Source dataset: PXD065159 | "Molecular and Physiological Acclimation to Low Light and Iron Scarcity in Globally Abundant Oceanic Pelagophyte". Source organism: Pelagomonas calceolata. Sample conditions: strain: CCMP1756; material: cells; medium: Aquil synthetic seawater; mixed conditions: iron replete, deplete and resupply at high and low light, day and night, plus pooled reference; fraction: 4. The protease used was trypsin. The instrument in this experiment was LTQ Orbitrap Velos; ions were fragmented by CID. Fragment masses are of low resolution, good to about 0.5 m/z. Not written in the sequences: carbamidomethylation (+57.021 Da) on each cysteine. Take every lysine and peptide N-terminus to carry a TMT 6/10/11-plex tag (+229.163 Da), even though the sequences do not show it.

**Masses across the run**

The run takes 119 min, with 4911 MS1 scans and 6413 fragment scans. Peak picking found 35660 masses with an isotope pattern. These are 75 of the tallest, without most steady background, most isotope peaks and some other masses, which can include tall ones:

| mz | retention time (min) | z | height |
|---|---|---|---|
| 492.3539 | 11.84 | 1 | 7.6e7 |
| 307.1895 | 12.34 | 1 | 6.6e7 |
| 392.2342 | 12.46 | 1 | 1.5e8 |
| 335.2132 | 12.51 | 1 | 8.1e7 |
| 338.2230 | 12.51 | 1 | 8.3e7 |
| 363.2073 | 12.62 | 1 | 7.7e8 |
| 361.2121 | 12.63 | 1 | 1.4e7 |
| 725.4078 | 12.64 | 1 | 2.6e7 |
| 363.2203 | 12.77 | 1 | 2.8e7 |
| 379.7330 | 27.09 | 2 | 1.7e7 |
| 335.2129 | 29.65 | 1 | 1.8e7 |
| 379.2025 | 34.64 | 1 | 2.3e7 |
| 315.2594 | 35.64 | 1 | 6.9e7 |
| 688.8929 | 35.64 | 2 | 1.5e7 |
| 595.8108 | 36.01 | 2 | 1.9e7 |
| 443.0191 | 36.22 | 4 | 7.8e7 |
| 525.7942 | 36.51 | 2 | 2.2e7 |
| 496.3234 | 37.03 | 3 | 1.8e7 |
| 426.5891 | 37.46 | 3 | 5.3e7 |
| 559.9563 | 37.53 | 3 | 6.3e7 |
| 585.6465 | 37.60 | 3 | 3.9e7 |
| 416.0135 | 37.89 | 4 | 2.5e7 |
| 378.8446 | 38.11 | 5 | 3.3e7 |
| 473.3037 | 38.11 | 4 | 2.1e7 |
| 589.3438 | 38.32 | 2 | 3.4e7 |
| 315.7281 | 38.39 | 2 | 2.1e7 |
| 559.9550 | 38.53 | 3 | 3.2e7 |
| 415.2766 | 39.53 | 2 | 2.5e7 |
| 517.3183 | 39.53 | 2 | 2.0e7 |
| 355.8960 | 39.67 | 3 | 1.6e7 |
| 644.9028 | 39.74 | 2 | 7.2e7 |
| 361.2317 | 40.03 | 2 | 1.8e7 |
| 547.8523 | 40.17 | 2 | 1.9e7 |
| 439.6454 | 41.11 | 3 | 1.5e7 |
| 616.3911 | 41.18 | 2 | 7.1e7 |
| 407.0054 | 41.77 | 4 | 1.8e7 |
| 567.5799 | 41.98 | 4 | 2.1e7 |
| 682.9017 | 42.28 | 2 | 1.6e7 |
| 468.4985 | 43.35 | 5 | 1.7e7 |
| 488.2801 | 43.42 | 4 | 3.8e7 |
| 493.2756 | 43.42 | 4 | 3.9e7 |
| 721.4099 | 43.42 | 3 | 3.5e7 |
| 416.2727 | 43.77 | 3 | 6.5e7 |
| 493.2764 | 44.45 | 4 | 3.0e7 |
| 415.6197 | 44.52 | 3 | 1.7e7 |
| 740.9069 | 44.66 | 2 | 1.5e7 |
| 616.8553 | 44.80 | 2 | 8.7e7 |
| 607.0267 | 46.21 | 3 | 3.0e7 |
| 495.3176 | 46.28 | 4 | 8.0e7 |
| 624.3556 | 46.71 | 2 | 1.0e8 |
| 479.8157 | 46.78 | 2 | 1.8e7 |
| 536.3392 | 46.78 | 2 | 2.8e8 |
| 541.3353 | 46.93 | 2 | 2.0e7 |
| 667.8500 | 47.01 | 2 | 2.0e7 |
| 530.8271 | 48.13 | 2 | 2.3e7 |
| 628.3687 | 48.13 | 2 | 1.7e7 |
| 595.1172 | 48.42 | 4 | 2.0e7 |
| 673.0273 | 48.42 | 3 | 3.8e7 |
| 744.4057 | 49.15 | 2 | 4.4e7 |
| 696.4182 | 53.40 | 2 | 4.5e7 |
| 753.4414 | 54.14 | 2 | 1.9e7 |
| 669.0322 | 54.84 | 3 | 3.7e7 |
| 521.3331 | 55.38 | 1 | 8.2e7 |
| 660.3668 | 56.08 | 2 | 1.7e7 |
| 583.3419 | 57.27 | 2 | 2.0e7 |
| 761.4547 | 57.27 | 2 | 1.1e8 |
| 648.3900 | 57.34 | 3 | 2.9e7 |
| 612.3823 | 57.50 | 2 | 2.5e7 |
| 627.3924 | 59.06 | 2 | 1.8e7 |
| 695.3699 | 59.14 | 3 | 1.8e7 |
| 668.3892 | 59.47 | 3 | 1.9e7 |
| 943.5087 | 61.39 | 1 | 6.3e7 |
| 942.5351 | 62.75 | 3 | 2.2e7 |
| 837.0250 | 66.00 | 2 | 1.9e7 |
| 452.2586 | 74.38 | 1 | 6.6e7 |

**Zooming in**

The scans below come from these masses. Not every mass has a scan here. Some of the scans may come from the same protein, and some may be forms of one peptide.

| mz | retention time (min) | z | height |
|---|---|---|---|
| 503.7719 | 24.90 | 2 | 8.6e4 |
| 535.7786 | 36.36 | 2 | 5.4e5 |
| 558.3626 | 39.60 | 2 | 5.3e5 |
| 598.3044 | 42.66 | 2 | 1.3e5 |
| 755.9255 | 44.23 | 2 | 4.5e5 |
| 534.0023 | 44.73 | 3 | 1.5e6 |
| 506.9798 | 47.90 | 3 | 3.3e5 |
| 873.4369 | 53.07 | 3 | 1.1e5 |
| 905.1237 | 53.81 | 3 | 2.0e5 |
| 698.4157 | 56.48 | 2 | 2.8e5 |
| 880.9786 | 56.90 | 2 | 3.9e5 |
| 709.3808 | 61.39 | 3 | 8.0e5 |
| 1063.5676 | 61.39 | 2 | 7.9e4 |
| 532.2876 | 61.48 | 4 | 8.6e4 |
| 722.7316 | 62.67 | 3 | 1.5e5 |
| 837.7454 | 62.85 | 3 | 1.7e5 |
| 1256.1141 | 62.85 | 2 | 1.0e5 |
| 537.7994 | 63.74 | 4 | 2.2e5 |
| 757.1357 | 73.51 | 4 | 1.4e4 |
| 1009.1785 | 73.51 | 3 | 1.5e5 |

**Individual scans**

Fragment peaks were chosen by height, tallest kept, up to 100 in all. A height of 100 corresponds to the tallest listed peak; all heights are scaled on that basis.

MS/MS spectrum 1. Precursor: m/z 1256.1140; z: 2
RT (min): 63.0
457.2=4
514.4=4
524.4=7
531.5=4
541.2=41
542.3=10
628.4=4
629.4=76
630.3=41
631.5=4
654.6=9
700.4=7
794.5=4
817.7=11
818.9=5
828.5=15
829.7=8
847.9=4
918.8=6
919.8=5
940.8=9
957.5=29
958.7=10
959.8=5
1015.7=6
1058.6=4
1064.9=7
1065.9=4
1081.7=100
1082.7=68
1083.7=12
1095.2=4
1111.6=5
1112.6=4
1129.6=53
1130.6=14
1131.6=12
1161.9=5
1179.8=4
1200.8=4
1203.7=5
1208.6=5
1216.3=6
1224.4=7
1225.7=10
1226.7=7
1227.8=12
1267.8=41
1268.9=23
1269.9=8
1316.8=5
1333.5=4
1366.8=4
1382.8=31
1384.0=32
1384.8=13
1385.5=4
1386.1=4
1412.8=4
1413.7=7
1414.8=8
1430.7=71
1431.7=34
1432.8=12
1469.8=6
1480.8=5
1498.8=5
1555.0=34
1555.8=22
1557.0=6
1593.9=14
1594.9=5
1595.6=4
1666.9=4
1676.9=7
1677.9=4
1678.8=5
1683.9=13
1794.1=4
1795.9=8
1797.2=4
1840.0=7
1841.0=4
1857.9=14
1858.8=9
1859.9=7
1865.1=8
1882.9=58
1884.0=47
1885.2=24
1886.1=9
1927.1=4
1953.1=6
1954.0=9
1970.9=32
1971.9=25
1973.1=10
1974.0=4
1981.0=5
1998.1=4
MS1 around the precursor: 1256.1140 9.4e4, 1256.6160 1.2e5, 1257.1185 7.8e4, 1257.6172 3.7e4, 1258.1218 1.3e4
Annotation:
  654.6 y(6)
  817.7 y(7)
  918.8 y(8)
  1081.7 y(9)
  1267.8 y(11)
  1382.8 y(12)
  1555.0 y(14)
  1683.9 y(15)
  1882.9 y(17)
  1998.1 y(18)
  457.2 b(2)
  514.4 b(3)
  629.4 b(4)
  700.4 b(5)
  828.5 b(6)
  957.5 b(7)
  1129.6 b(9)
  1430.7 b(12)
  1593.9 b(13)
  1857.9 b(15)
  1970.9 b(16)
  524.4 y(5)-NH3
  1480.8 y(13)-NH3
  1981.0 y(18)-NH3
  1111.6 b(9)-H2O
  1227.8 b(10)-NH3
  1412.8 b(12)-H2O
  1413.7 b(12)-NH3
  1676.9 b(14)-H2O
  1840.0 b(15)-H2O
  1953.1 b(16)-H2O
  1954.0 b(16)-NH3
  630.3 b(4)+i
  818.9 y(7)+i
  958.7 b(7)+i
  1082.7 y(9)+i
  1130.6 b(9)+i
  1268.9 y(11)+i
  1384.0 y(12)+i
  1431.7 b(12)+i
  1555.8 y(14)+i
  1594.9 b(13)+i
  1841.0 b(15)-H2O+i
  1858.8 b(15)+i
  1884.0 y(17)+i
  1971.9 b(16)+i
Best hit: NLGDAQEGDDADYTYIPLVGR
Estimated confidence: 0.99
Lower-ranked matches: -
From: Tetrahydrofolate dehydrogenase/cyclohydrolase NAD(P)-binding domain-containing protein (PECAL_4P19280, A0A8J2SQ14)

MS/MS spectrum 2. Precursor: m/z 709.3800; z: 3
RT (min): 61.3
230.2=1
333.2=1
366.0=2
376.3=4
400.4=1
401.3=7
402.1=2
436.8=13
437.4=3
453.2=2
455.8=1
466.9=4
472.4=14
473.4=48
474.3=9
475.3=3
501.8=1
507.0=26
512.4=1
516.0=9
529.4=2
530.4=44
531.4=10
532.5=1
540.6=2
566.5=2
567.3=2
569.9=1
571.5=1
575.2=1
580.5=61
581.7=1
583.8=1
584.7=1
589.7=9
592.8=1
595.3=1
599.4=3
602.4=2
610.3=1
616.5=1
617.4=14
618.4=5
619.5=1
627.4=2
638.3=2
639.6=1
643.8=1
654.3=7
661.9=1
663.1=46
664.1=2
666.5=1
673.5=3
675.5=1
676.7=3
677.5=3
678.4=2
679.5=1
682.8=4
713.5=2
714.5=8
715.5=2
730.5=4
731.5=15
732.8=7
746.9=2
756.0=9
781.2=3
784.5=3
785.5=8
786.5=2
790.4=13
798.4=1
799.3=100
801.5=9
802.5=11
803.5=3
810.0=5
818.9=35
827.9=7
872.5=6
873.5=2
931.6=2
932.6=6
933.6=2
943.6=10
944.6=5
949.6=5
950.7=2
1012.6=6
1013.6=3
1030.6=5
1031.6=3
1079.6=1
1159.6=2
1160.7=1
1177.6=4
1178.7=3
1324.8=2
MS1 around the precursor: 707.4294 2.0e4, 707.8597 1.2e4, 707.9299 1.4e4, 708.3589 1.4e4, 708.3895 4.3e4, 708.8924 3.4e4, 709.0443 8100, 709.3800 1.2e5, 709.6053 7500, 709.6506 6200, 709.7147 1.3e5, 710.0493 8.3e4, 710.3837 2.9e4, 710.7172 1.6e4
Annotation:
  376.3 y(1)
  473.4 y(2)
  530.4 y(3)
  617.4 y(4)
  731.5 y(5)
  802.5 y(6)
  949.6 y(7)
  673.5 b(5)
  730.5 b(6)
  801.5 b(7)
  872.5 b(8)
  436.8 b(8)^2
  943.6 b(9)
  472.4 b(9)^2
  1030.6 b(10)
  516.0 b(10)^2
  1177.6 b(11)
  589.7 b(11)^2
  1324.8 b(12)
  663.1 b(12)^2
  799.3 b(15)^2
  599.4 y(4)-H2O
  713.5 y(5)-H2O
  714.5 y(5)-NH3
  784.5 y(6)-H2O
  785.5 y(6)-NH3
  931.6 y(7)-H2O
  932.6 y(7)-NH3
  1012.6 b(10)-H2O
  507.0 b(10)-H2O^2
  580.5 b(11)-H2O^2
  790.4 b(15)-H2O^2 or b(15)-NH3^2
  474.3 y(2)+i
  531.4 y(3)+i
  618.4 y(4)+i
  715.5 y(5)-NH3+i
  786.5 y(6)-NH3+i
  803.5 y(6)+i
  873.5 b(8)+i
  933.6 y(7)-NH3+i
  944.6 b(9)+i
  950.7 y(7)+i
  1013.6 b(10)-H2O+i
  1031.6 b(10)+i
  1178.7 b(11)+i
Best hit: VASDAGAAASFFANSGPK
Estimated confidence: 0.99
Lower-ranked matches: -
From: Uncharacterized protein (PCAL00307_LOCUS5797, A0A7S3ZQA9)

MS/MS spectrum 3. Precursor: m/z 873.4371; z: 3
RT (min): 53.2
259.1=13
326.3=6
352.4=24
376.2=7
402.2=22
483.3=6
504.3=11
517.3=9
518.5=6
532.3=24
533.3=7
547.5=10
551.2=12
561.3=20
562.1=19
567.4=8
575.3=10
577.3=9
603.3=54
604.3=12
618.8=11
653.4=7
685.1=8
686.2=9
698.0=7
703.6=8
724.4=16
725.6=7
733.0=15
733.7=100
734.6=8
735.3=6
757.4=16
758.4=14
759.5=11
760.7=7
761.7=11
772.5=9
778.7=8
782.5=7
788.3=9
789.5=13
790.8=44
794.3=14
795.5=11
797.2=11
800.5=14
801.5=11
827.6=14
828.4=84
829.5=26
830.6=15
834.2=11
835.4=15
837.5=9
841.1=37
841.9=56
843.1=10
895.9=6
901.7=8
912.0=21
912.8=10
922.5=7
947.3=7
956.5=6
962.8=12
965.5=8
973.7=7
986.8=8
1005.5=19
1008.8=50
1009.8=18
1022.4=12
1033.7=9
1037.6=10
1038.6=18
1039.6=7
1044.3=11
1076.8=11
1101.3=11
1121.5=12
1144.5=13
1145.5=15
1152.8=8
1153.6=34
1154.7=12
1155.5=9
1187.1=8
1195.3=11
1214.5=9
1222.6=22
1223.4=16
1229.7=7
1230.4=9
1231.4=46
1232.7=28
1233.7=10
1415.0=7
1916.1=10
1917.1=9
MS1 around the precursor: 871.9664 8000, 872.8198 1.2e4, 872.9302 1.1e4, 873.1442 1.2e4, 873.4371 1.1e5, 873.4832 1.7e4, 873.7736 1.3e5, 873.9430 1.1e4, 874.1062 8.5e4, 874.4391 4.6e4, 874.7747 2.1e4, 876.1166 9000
Annotation:
  402.2 y(3)
  517.3 y(4)
  259.1 y(4)^2
  352.4 y(6)^2
  965.5 y(8)
  1022.4 y(9)
  547.5 y(10)^2
  733.7 y(14)^2
  790.8 y(15)^2
  895.9 y(17)^2
  1008.8 y(20)^2
  1044.3 y(21)^2
  1101.3 y(22)^2
  1144.5 y(23)^2
  532.3 b(3)
  603.3 b(4)
  757.4 b(6)
  828.4 b(7)
  1038.6 b(9)
  1153.6 b(10)
  827.6 b(16)^2
  1916.1 b(18)
  1187.1 b(22)^2
  947.3 y(8)-H2O
  1005.5 y(9)-NH3
  724.4 y(14)-H2O^2
  922.5 y(18)-H2O^2
  698.0 b(13)-H2O^2
  504.3 a(3)
  575.3 a(4)
  1222.6 b(23)^2 or b(11)-H2O
  533.3 b(3)+i
  604.3 b(4)+i
  829.5 b(7)+i
  1039.6 b(9)+i
  1154.7 b(10)+i
  1917.1 b(18)+i
Best hit: TSNAPGAPLDSATLAGFDADDRAR
Estimated confidence: 0.99
Lower-ranked matches: -
From: Uncharacterized protein (PCAL00307_LOCUS7210, A0A7S4E5P7)

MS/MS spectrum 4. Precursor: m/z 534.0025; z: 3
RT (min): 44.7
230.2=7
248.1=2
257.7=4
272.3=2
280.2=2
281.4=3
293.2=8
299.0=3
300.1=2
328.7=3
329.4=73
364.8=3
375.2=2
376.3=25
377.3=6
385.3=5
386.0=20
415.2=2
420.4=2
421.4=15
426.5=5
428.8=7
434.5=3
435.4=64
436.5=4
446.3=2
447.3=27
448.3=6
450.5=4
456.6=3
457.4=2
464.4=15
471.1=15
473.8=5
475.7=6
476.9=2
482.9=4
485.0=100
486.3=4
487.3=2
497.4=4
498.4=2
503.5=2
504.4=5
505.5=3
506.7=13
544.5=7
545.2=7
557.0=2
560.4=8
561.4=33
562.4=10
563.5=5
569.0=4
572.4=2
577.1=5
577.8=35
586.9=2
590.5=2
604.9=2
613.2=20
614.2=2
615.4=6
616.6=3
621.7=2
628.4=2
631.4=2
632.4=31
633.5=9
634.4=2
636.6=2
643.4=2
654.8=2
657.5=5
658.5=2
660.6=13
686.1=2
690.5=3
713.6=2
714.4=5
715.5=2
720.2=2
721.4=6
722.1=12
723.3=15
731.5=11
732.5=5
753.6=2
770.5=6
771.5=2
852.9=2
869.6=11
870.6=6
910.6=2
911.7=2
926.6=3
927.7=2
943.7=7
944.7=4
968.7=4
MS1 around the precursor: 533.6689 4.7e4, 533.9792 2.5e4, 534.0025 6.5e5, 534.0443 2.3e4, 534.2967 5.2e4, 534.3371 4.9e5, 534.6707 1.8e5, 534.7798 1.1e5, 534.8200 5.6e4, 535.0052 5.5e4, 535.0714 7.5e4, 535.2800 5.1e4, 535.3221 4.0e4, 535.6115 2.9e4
Annotation:
  376.3 y(1)
  447.3 y(2)
  561.4 y(3)
  632.4 y(4)
  731.5 y(5)
  943.7 y(7)
  657.5 b(4)
  329.4 b(4)^2
  770.5 b(5)
  386.0 b(5)^2
  869.6 b(6)
  435.4 b(6)^2
  968.7 b(7)
  485.0 b(7)^2
  577.8 b(9)^2
  613.2 b(10)^2
  615.4 y(4)-NH3
  377.3 y(1)+i
  448.3 y(2)+i
  562.4 y(3)+i
  616.6 y(4)-NH3+i
  633.5 y(4)+i
  658.5 b(4)+i
  732.5 y(5)+i
  771.5 b(5)+i
  870.6 b(6)+i
  944.7 y(7)+i
Best hit: RGVDIVVANAK
Estimated confidence: 0.99
Lower-ranked matches: -
From: Uncharacterized protein (PCAL00307_LOCUS5797, A0A7S3ZQA9)

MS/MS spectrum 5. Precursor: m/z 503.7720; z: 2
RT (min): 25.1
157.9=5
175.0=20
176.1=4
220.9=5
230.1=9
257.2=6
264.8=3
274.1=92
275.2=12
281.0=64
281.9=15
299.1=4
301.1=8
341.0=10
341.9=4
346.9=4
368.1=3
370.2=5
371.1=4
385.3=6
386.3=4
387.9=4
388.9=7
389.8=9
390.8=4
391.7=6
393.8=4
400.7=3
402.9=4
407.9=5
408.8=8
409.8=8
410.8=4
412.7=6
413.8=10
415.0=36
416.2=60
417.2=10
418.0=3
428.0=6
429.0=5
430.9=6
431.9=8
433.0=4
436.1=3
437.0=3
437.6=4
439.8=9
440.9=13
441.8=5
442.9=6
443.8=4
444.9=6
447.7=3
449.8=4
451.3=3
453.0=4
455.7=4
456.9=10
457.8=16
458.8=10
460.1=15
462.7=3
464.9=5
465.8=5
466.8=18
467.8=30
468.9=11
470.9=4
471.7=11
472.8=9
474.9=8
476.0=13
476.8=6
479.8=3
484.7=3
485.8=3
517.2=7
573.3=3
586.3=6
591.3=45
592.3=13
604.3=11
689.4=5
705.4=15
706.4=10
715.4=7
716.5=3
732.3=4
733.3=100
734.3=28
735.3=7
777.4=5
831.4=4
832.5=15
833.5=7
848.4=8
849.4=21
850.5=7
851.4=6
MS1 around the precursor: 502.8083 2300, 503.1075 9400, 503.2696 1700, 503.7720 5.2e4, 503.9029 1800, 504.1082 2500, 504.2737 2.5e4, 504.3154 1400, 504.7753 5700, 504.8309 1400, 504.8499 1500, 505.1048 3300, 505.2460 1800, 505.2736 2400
Annotation:
  175.0 y(1)
  274.1 y(2)
  591.3 y(5)
  301.1 b(1)
  416.2 b(2)
  517.2 b(3)
  604.3 b(4)
  733.3 b(5)
  832.5 b(6)
  257.2 y(2)-NH3
  573.3 y(5)-H2O
  586.3 b(4)-H2O
  715.4 b(5)-H2O
  417.2 b(2)+i
  592.3 y(5)+i
  716.5 b(5)-H2O+i
  734.3 b(5)+i
  833.5 b(6)+i
Best hit: ADTSEVR
Estimated confidence: 0.80
Lower-ranked matches: -
From: Threonine dehydratase (PCAL00307_LOCUS17105, A0A7S4A3A2), if the peptide is right

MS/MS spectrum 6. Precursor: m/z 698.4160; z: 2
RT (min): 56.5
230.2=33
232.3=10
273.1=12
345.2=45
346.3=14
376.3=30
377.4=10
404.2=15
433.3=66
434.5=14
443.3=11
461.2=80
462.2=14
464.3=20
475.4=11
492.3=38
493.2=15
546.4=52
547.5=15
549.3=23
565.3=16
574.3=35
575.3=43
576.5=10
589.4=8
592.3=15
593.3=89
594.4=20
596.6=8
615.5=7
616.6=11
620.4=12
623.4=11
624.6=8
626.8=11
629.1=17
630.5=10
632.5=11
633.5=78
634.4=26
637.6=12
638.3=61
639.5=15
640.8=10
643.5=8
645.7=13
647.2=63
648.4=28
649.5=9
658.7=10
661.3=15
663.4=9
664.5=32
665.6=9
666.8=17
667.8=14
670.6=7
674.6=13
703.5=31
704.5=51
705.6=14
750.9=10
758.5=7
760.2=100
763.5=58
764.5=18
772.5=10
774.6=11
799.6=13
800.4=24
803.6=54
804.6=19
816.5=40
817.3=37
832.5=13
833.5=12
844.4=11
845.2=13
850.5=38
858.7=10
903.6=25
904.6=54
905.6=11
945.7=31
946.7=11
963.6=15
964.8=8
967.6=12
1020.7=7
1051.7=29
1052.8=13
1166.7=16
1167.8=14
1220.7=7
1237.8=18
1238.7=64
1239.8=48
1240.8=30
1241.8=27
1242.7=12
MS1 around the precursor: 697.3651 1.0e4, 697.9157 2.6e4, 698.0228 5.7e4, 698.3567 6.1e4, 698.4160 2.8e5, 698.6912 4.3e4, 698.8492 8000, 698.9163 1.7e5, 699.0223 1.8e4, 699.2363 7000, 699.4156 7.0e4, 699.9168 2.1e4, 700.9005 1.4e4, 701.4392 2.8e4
Annotation:
  376.3 y(1)
  433.3 y(2)
  546.4 y(3)
  633.5 y(4)
  704.5 y(5)
  803.6 y(6)
  904.6 y(7)
  1051.7 y(8)
  345.2 b(1)
  492.3 b(2)
  593.3 b(3)
  763.5 b(5)
  850.5 b(6)
  963.6 b(7)
  1020.7 b(8)
  615.5 y(4)-H2O
  575.3 b(3)-H2O
  832.5 b(6)-H2O
  464.3 a(2)
  565.3 a(3)
  377.4 y(1)+i
  434.5 y(2)+i
  493.2 b(2)+i
  547.5 y(3)+i
  576.5 b(3)-H2O+i
  594.4 b(3)+i
  634.4 y(4)+i
  705.6 y(5)+i
  764.5 b(5)+i
  804.6 y(6)+i
  905.6 y(7)+i
  1052.8 y(8)+i
Best hit: DFTVASLGK
Estimated confidence: 0.99
Lower-ranked matches: -
From: Minichromosome loss protein Mcl1 middle region domain-containing protein (PECAL_6P00790, A0A8J2SRC8)

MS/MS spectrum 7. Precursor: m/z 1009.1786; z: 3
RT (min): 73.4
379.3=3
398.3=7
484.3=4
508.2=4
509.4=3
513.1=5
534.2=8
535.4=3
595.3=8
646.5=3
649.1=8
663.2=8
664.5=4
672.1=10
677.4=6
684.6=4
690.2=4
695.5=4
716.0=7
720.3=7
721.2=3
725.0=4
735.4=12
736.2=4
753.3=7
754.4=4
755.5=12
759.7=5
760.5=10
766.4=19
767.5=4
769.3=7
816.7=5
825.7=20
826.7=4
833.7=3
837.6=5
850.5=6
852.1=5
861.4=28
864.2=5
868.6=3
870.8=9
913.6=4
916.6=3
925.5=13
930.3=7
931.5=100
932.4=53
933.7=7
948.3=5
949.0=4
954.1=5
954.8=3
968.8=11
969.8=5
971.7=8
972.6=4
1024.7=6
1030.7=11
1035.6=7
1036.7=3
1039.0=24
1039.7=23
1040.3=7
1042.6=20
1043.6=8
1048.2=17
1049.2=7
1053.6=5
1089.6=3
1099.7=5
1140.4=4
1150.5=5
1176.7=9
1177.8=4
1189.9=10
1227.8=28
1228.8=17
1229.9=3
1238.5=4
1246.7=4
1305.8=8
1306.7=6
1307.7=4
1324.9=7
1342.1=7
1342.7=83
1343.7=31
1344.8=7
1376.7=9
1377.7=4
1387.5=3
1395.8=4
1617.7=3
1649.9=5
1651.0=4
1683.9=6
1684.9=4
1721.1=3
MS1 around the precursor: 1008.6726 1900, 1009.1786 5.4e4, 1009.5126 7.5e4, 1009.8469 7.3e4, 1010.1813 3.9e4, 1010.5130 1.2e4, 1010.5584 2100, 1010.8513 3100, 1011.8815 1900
Annotation:
  931.5 y(9)
  1089.6 y(11)
  1176.7 y(12)
  1376.7 y(14)
  1683.9 y(17)
  684.6 b(4)
  755.5 b(5)
  870.8 b(6)
  971.7 b(7)
  1042.6 b(8)
  1099.7 b(9)
  1227.8 b(10)
  1342.7 b(11)
  672.1 b(11)^2
  1649.9 b(14)
  825.7 b(14)^2
  1721.1 b(15)
  861.4 b(15)^2
  925.5 b(16)^2
  968.8 b(17)^2
  1048.2 b(19)^2
  1246.7 b(23)^2
  760.5 y(7)-NH3
  913.6 y(9)-H2O
  1024.7 b(8)-H2O
  1039.0 b(19)-H2O^2
  932.4 y(9)+i
  972.6 b(7)+i
  1043.6 b(8)+i
  1177.8 y(12)+i
  1228.8 b(10)+i
  1343.7 b(11)+i
  1377.7 y(14)+i
  1651.0 b(14)+i
  1684.9 y(17)+i
Best hit: VLELADTAGQDPPLAESSAPGQDPSLAF
Estimated confidence: 0.99
Lower-ranked matches: -
From: Cell division protein FtsZ (PECAL_6P05840, A0A8J2T1V5)

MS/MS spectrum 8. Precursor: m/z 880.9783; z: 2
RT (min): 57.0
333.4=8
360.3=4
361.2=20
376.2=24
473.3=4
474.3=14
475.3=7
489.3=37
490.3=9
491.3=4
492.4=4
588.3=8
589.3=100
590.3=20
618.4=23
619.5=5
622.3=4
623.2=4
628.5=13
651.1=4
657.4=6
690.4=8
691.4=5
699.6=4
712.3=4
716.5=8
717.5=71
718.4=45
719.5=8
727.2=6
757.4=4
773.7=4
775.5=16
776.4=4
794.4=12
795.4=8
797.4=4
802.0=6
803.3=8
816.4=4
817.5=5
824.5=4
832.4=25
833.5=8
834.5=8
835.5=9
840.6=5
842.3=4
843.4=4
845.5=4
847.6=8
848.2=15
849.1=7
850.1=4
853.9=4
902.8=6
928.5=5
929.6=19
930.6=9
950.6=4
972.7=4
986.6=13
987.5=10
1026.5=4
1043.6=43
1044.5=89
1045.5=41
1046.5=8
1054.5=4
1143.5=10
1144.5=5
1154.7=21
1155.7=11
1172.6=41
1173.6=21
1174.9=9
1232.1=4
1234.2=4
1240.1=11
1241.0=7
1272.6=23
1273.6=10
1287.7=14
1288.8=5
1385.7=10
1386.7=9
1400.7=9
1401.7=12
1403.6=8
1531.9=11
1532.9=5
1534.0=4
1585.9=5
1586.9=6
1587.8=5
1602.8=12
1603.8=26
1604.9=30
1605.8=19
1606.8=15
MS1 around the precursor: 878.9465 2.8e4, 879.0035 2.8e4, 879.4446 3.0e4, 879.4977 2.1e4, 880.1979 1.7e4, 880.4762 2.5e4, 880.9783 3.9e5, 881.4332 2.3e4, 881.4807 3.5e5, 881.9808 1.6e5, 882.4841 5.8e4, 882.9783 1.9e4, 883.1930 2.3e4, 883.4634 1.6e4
Annotation:
  376.2 y(1)
  489.3 y(2)
  618.4 y(3)
  717.5 y(4)
  929.6 y(6)
  986.6 y(7)
  1043.6 y(8)
  1172.6 y(9)
  1287.7 y(10)
  1400.7 y(11)
  361.2 b(1)
  474.3 b(2)
  589.3 b(3)
  775.5 b(5)
  1044.5 b(8)
  1143.5 b(9)
  1272.6 b(10)
  1385.7 b(11)
  1154.7 y(9)-H2O
  757.4 b(5)-H2O
  333.4 a(1)
  690.4 a(4)
  832.4 b(6) or y(5)
  490.3 y(2)+i
  590.3 b(3)+i
  619.5 y(3)+i
  776.4 b(5)+i
  930.6 y(6)+i
  987.5 y(7)+i
  1045.5 b(8)+i
  1144.5 b(9)+i
  1155.7 y(9)-H2O+i
  1173.6 y(9)+i
  1273.6 b(10)+i
  1288.8 y(10)+i
  1386.7 b(11)+i
Best hit: MLDEGGPDVELK
Estimated confidence: 0.99
Lower-ranked matches: -
From: Uncharacterized protein (PCAL00307_LOCUS22609, A0A7S4A8I1)

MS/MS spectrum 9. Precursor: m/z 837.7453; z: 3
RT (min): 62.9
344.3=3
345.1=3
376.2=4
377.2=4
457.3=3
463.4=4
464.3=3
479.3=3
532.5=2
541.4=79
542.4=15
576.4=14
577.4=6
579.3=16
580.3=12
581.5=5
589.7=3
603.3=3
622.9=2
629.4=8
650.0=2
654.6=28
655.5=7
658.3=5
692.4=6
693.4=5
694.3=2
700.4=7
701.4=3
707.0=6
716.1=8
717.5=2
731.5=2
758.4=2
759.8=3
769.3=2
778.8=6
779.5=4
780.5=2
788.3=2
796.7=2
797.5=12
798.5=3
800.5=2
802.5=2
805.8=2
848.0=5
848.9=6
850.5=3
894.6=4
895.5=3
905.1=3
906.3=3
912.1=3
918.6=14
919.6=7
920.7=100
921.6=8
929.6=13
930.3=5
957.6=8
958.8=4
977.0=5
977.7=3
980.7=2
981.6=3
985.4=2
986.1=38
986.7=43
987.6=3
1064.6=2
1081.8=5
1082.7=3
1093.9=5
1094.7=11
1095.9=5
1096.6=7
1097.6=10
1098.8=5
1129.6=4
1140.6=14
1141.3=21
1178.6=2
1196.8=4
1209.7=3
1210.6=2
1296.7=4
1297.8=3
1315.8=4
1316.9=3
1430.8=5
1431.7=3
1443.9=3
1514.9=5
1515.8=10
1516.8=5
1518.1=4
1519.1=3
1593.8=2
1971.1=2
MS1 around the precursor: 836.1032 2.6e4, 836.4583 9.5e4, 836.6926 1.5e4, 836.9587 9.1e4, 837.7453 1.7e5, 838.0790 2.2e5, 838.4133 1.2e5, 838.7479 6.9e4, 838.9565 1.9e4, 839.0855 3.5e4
The same neutral mass as scan 1, in a different charge state and at about the same time. Shared peaks include that scan's b(5), b(7), b(9), b(12), b(13), y(6), y(8) and y(9).
Annotation:
  541.4 y(5)
  654.6 y(6)
  918.6 y(8)
  1081.8 y(9)
  1196.8 y(10)
  344.3 b(1)
  457.3 b(2)
  629.4 b(4)
  700.4 b(5)
  957.6 b(7)
  1129.6 b(9)
  622.9 b(10)^2
  658.3 b(11)^2
  1430.8 b(12)
  716.1 b(12)^2
  1593.8 b(13)
  797.5 b(13)^2
  848.0 b(14)^2
  986.1 b(16)^2
  1140.6 b(19)^2
  920.7 b(15)-H2O^2
  929.6 b(15)^2 or a(7)
  542.4 y(5)+i
  655.5 y(6)+i
  701.4 b(5)+i
  919.6 y(8)+i
  958.8 b(7)+i
  1082.7 y(9)+i
  1431.7 b(12)+i
Best hit: NLGDAQEGDDADYTYIPLVGR
Estimated confidence: 0.99
Lower-ranked matches: -
From: Tetrahydrofolate dehydrogenase/cyclohydrolase NAD(P)-binding domain-containing protein (PECAL_4P19280, A0A8J2SQ14)

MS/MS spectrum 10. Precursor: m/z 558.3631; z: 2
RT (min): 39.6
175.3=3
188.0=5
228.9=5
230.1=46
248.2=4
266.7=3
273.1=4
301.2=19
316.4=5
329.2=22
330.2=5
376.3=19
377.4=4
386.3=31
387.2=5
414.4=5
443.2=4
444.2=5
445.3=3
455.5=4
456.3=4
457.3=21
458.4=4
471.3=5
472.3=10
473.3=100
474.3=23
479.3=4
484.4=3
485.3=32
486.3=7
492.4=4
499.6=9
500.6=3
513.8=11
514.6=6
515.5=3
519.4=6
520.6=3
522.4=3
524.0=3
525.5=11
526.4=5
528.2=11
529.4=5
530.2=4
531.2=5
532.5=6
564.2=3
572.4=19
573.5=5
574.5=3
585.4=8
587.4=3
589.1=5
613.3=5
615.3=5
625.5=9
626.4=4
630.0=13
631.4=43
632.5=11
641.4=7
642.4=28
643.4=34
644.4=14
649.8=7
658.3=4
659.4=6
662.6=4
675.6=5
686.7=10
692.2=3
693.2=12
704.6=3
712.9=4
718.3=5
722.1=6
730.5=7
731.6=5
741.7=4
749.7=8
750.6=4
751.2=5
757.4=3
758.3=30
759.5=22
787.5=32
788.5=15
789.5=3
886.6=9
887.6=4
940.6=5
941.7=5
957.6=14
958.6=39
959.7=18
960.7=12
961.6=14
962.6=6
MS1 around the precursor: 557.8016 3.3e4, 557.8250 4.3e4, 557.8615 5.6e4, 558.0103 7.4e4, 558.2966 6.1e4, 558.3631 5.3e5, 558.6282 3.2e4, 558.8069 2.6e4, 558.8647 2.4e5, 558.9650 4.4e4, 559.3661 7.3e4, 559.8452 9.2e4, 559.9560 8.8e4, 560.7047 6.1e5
Annotation:
  376.3 y(1)
  473.3 y(2)
  631.4 y(4)
  730.5 y(5)
  787.5 y(6)
  329.2 b(1)
  386.3 b(2)
  485.3 b(3)
  572.4 b(4)
  643.4 b(5)
  301.2 a(1)
  457.3 a(3)
  377.4 y(1)+i
  387.2 b(2)+i
  474.3 y(2)+i
  486.3 b(3)+i
  573.5 b(4)+i
  632.5 y(4)+i
  644.4 b(5)+i
  788.5 y(6)+i
Best hit: VGVSAPK
Estimated confidence: 0.85
Lower-ranked matches: -
From: HMG box domain-containing protein (PCAL00307_LOCUS4738, A0A7S3ZP81)

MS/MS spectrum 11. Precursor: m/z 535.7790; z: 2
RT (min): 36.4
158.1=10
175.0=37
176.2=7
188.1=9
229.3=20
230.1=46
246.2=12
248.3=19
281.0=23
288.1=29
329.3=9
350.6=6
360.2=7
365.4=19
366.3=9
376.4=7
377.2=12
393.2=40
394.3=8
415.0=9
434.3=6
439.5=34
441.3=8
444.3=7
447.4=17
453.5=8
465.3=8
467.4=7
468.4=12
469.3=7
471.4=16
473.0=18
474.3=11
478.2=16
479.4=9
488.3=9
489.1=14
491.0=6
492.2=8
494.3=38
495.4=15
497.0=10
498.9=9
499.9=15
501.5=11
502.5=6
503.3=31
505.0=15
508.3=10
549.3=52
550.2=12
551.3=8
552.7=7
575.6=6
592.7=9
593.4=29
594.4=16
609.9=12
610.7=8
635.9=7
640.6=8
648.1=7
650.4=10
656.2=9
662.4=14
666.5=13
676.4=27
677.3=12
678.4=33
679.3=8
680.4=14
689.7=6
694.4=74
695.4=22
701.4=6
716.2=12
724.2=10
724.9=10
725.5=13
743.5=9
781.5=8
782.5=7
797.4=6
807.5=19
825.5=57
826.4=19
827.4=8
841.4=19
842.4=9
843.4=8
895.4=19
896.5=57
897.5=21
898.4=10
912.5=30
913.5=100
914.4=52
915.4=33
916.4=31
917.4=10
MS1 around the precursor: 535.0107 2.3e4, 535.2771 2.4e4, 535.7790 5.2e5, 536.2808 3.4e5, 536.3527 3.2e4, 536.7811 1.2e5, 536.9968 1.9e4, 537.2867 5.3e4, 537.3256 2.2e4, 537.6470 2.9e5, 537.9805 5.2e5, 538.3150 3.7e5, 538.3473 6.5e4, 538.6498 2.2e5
Annotation:
  175.0 y(1)
  246.2 y(2)
  377.2 y(3)
  478.2 y(4)
  549.3 y(5)
  678.4 y(6)
  393.2 b(1)
  593.4 b(3)
  694.4 b(4)
  825.5 b(5)
  896.5 b(6)
  158.1 y(1)-NH3
  360.2 y(3)-NH3
  676.4 b(4)-H2O
  494.3 a(2)
  394.3 b(1)+i
  550.2 y(5)+i
  677.3 b(4)-H2O+i
  679.3 y(6)+i
  695.4 b(4)+i
  826.4 b(5)+i
  897.5 b(6)+i
Best hit: YEATMAR
Estimated confidence: 0.99
Lower-ranked matches: -
From: Uncharacterized protein (PCAL00307_LOCUS5797, A0A7S3ZQA9)

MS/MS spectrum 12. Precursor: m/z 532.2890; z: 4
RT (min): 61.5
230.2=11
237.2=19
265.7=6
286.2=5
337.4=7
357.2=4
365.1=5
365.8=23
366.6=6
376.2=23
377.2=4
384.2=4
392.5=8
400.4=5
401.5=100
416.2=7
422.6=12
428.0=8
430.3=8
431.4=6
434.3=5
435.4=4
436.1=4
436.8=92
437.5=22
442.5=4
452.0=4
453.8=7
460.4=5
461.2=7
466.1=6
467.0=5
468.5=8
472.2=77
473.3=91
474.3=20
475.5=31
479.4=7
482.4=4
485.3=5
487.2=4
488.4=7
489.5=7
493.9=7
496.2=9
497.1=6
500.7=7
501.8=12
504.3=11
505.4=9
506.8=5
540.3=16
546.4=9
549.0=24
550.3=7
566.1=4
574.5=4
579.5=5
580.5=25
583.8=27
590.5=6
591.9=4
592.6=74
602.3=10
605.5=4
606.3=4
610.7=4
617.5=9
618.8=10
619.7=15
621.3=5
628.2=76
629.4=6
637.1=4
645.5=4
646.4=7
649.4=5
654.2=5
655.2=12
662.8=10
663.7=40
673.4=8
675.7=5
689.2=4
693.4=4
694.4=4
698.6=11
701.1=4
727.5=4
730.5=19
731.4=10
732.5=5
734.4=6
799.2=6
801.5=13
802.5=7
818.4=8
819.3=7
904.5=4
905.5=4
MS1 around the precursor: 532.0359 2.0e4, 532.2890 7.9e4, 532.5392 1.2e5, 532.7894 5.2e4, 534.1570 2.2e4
The same neutral mass as scan 2, in a different charge state and at about the same time. Shared peaks include that scan's b(6), b(7), b(8)^2, b(9)^2, b(12)^2, y(1), y(2) and y(4).
Annotation:
  376.2 y(1)
  473.3 y(2)
  237.2 y(2)^2
  617.5 y(4)
  475.5 y(7)^2
  549.0 y(8)^2
  592.6 y(9)^2
  628.2 y(10)^2
  663.7 y(11)^2
  400.4 b(2)
  487.2 b(3)
  602.3 b(4)
  673.4 b(5)
  730.5 b(6)
  801.5 b(7)
  436.8 b(8)^2
  472.2 b(9)^2
  662.8 b(12)^2
  580.5 b(11)-H2O^2
  401.5 b(7)^2 or y(6)^2
  698.6 b(13)^2 or y(12)^2
  377.2 y(1)+i
  474.3 y(2)+i
Best hit: VASDAGAAASFFANSGPK
Estimated confidence: 0.99
Lower-ranked matches: -
From: Uncharacterized protein (PCAL00307_LOCUS5797, A0A7S3ZQA9)

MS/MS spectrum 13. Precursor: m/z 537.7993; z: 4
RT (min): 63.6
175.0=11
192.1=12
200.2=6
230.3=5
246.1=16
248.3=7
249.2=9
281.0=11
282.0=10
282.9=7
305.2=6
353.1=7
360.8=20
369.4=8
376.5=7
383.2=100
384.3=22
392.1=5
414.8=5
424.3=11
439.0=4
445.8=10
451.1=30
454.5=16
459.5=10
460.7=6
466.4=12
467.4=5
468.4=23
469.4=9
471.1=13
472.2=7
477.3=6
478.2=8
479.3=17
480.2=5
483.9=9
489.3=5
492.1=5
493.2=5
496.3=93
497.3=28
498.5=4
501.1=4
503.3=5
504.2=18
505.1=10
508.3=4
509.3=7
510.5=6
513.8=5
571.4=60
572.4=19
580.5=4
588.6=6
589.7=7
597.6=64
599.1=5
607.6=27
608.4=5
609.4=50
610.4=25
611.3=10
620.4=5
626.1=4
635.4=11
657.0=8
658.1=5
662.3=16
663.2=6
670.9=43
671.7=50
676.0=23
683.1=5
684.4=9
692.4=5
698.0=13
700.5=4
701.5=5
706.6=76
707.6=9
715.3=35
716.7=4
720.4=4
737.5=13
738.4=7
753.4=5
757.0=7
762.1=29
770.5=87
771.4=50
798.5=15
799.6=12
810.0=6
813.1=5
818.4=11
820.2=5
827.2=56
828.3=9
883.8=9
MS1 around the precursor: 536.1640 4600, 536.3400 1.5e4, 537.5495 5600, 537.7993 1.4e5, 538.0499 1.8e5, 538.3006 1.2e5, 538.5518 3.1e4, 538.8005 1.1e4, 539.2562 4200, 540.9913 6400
Annotation:
  175.0 y(1)
  246.1 y(2)
  383.2 y(3)
  192.1 y(3)^2
  496.3 y(4)
  609.4 y(5)
  737.5 y(6)
  607.6 y(10)^2
  676.0 y(11)^2
  571.4 b(3)
  684.4 b(4)
  798.5 b(5)
  468.4 b(6)^2
  597.6 b(8)^2
  670.9 b(9)^2
  706.6 b(10)^2
  770.5 b(11)^2
  827.2 b(12)^2
  883.8 b(13)^2
  479.3 y(4)-NH3
  720.4 y(6)-NH3
  478.2 y(8)^2 or y(4)-H2O
  384.3 y(3)+i
  480.2 y(4)-NH3+i
  497.3 y(4)+i
  572.4 b(3)+i
  610.4 y(5)+i
  738.4 y(6)+i
Best hit: LLDLNHEEFAQLIHAR
Estimated confidence: 0.99
Lower-ranked matches: -
From: 40S ribosomal protein S15 (PCAL00307_LOCUS7456, A0A6U1LDI0)

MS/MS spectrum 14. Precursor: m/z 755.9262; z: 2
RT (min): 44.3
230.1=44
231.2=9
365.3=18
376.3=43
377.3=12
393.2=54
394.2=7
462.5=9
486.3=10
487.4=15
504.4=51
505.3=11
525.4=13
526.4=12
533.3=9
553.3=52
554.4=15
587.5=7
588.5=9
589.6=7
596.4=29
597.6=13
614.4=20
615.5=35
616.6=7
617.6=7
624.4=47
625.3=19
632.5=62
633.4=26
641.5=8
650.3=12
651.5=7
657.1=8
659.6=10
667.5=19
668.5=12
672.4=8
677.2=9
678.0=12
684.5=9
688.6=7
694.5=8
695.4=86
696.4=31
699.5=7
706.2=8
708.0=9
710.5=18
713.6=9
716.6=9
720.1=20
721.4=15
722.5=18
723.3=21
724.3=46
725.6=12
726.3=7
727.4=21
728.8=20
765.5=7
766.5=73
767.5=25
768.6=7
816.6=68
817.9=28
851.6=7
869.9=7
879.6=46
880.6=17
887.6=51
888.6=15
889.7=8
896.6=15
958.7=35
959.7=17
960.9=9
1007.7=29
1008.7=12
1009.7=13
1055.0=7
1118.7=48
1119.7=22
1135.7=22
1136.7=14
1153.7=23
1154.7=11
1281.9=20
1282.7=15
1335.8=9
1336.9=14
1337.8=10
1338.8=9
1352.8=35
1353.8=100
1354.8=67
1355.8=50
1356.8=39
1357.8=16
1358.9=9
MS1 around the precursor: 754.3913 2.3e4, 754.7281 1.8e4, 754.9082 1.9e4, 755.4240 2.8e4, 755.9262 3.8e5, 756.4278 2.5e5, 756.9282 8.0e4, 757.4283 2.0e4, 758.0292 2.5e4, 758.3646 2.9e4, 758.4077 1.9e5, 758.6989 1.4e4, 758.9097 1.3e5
Annotation:
  376.3 y(1)
  504.4 y(2)
  632.5 y(3)
  816.6 y(5)
  887.6 y(6)
  958.7 y(7)
  1118.7 y(8)
  393.2 b(1)
  553.3 b(2)
  624.4 b(3)
  695.4 b(4)
  766.5 b(5)
  879.6 b(6)
  1007.7 b(7)
  1135.7 b(8)
  486.3 y(2)-H2O
  487.4 y(2)-NH3
  614.4 y(3)-H2O
  615.5 y(3)-NH3
  365.3 a(1)
  525.4 a(2)
  596.4 a(3)
  851.6 a(6)
  377.3 y(1)+i
  394.2 b(1)+i
  505.3 y(2)+i
  554.4 b(2)+i
  616.6 y(3)-NH3+i
  625.3 b(3)+i
  633.4 y(3)+i
  696.4 b(4)+i
  767.5 b(5)+i
  880.6 b(6)+i
  888.6 y(6)+i
  959.7 y(7)+i
  1008.7 b(7)+i
  1119.7 y(8)+i
  1136.7 b(8)+i
Best hit: YCAAALQQK
Estimated confidence: 0.99
Lower-ranked matches: -
From: Uncharacterized protein (PCAL00307_LOCUS5797, A0A7S3ZQA9)

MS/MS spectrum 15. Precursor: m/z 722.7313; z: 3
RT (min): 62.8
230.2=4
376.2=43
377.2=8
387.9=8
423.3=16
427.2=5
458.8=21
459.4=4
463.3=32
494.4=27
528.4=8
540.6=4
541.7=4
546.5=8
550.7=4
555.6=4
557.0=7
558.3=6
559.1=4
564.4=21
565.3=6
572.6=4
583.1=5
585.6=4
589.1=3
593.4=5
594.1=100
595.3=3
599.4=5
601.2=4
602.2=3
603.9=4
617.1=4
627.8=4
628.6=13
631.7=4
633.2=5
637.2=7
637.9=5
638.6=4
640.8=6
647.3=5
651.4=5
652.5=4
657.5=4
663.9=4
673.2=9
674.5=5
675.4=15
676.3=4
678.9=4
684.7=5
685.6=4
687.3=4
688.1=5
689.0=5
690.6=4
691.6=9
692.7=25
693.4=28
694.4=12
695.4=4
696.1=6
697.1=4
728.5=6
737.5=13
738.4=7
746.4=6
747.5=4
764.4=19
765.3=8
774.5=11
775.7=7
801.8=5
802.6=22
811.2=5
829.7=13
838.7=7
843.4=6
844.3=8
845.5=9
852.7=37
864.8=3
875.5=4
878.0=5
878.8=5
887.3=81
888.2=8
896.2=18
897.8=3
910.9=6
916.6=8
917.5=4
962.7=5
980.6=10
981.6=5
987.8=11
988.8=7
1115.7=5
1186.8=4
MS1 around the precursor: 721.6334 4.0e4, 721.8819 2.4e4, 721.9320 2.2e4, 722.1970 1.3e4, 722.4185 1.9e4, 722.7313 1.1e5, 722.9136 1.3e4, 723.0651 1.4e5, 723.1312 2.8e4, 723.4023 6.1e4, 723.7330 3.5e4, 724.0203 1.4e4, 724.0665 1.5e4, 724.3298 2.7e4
Annotation:
  376.2 y(1)
  463.3 y(2)
  564.4 y(3)
  693.4 y(4)
  764.4 y(5)
  980.6 y(7)
  528.4 b(4)
  675.4 b(5)
  774.5 b(6)
  387.9 b(6)^2
  845.5 b(7)
  423.3 b(7)^2
  916.6 b(8)
  458.8 b(8)^2
  494.4 b(9)^2
  1115.7 b(10)
  594.1 b(11)^2
  852.7 b(16)^2
  896.2 b(17)^2
  875.5 y(6)-H2O
  628.6 b(12)-H2O^2
  887.3 b(17)-H2O^2
  737.5 b(14)^2 or y(13)-H2O^2
  377.2 y(1)+i
  565.3 y(3)+i
  676.3 b(5)+i
  694.4 y(4)+i
  765.3 y(5)+i
  775.7 b(6)+i
  917.5 b(8)+i
  981.6 y(7)+i
Best hit: VGAAFVAAAQASEAETSK
Estimated confidence: 0.99
Lower-ranked matches: -
From: Uncharacterized protein (PECAL_5P07260, A0A8J2X0T2)

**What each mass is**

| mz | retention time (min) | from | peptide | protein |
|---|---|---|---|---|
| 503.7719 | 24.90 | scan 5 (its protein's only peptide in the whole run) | ADTSEVR (uncertain) | Threonine dehydratase (A0A7S4A3A2), if the peptide is right (rests on one peptide) |
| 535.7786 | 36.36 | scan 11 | YEATMAR | Uncharacterized protein (A0A7S3ZQA9) |
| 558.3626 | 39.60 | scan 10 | VGVSAPK | HMG box domain-containing protein (A0A7S3ZP81) |
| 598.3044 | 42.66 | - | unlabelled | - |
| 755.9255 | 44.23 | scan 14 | YCAAALQQK | Uncharacterized protein (A0A7S3ZQA9) |
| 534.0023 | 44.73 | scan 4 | RGVDIVVANAK | Uncharacterized protein (A0A7S3ZQA9) |
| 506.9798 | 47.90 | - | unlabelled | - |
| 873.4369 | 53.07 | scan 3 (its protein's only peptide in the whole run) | TSNAPGAPLDSATLAGFDADDRAR | Uncharacterized protein (A0A7S4E5P7) (rests on one peptide) |
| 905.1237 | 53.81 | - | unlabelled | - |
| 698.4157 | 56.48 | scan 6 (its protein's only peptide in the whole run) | DFTVASLGK | Minichromosome loss protein Mcl1 middle region domain-containing protein (A0A8J2SRC8) (rests on one peptide) |
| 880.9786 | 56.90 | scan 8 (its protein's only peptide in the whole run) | MLDEGGPDVELK | Uncharacterized protein (A0A7S4A8I1) (rests on one peptide) |
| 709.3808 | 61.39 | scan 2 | VASDAGAAASFFANSGPK | Uncharacterized protein (A0A7S3ZQA9) |
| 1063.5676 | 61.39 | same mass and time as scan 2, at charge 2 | VASDAGAAASFFANSGPK | Uncharacterized protein (A0A7S3ZQA9) |
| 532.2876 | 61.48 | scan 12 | VASDAGAAASFFANSGPK | Uncharacterized protein (A0A7S3ZQA9) |
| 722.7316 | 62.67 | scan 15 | VGAAFVAAAQASEAETSK | Uncharacterized protein (A0A8J2X0T2) |
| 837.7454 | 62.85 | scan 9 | NLGDAQEGDDADYTYIPLVGR | Tetrahydrofolate dehydrogenase/cyclohydrolase NAD(P)-binding domain-containing protein (A0A8J2SQ14) |
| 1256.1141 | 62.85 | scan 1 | NLGDAQEGDDADYTYIPLVGR | Tetrahydrofolate dehydrogenase/cyclohydrolase NAD(P)-binding domain-containing protein (A0A8J2SQ14) |
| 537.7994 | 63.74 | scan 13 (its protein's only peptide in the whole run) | LLDLNHEEFAQLIHAR | 40S ribosomal protein S15 (A0A6U1LDI0) (rests on one peptide) |
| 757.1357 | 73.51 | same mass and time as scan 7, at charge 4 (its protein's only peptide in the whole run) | VLELADTAGQDPPLAESSAPGQDPSLAF | Cell division protein FtsZ (A0A8J2T1V5) (rests on one peptide) |
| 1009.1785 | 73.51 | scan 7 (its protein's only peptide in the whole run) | VLELADTAGQDPPLAESSAPGQDPSLAF | Cell division protein FtsZ (A0A8J2T1V5) (rests on one peptide) |

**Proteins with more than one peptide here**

- Scans 2, 4, 11, 12 and 14: 4 peptides of Uncharacterized protein (PCAL00307_LOCUS5797, A0A7S3ZQA9). These scans cover residues 49-66, 460-470, 794-800 and 827-835 of its 1038 residues.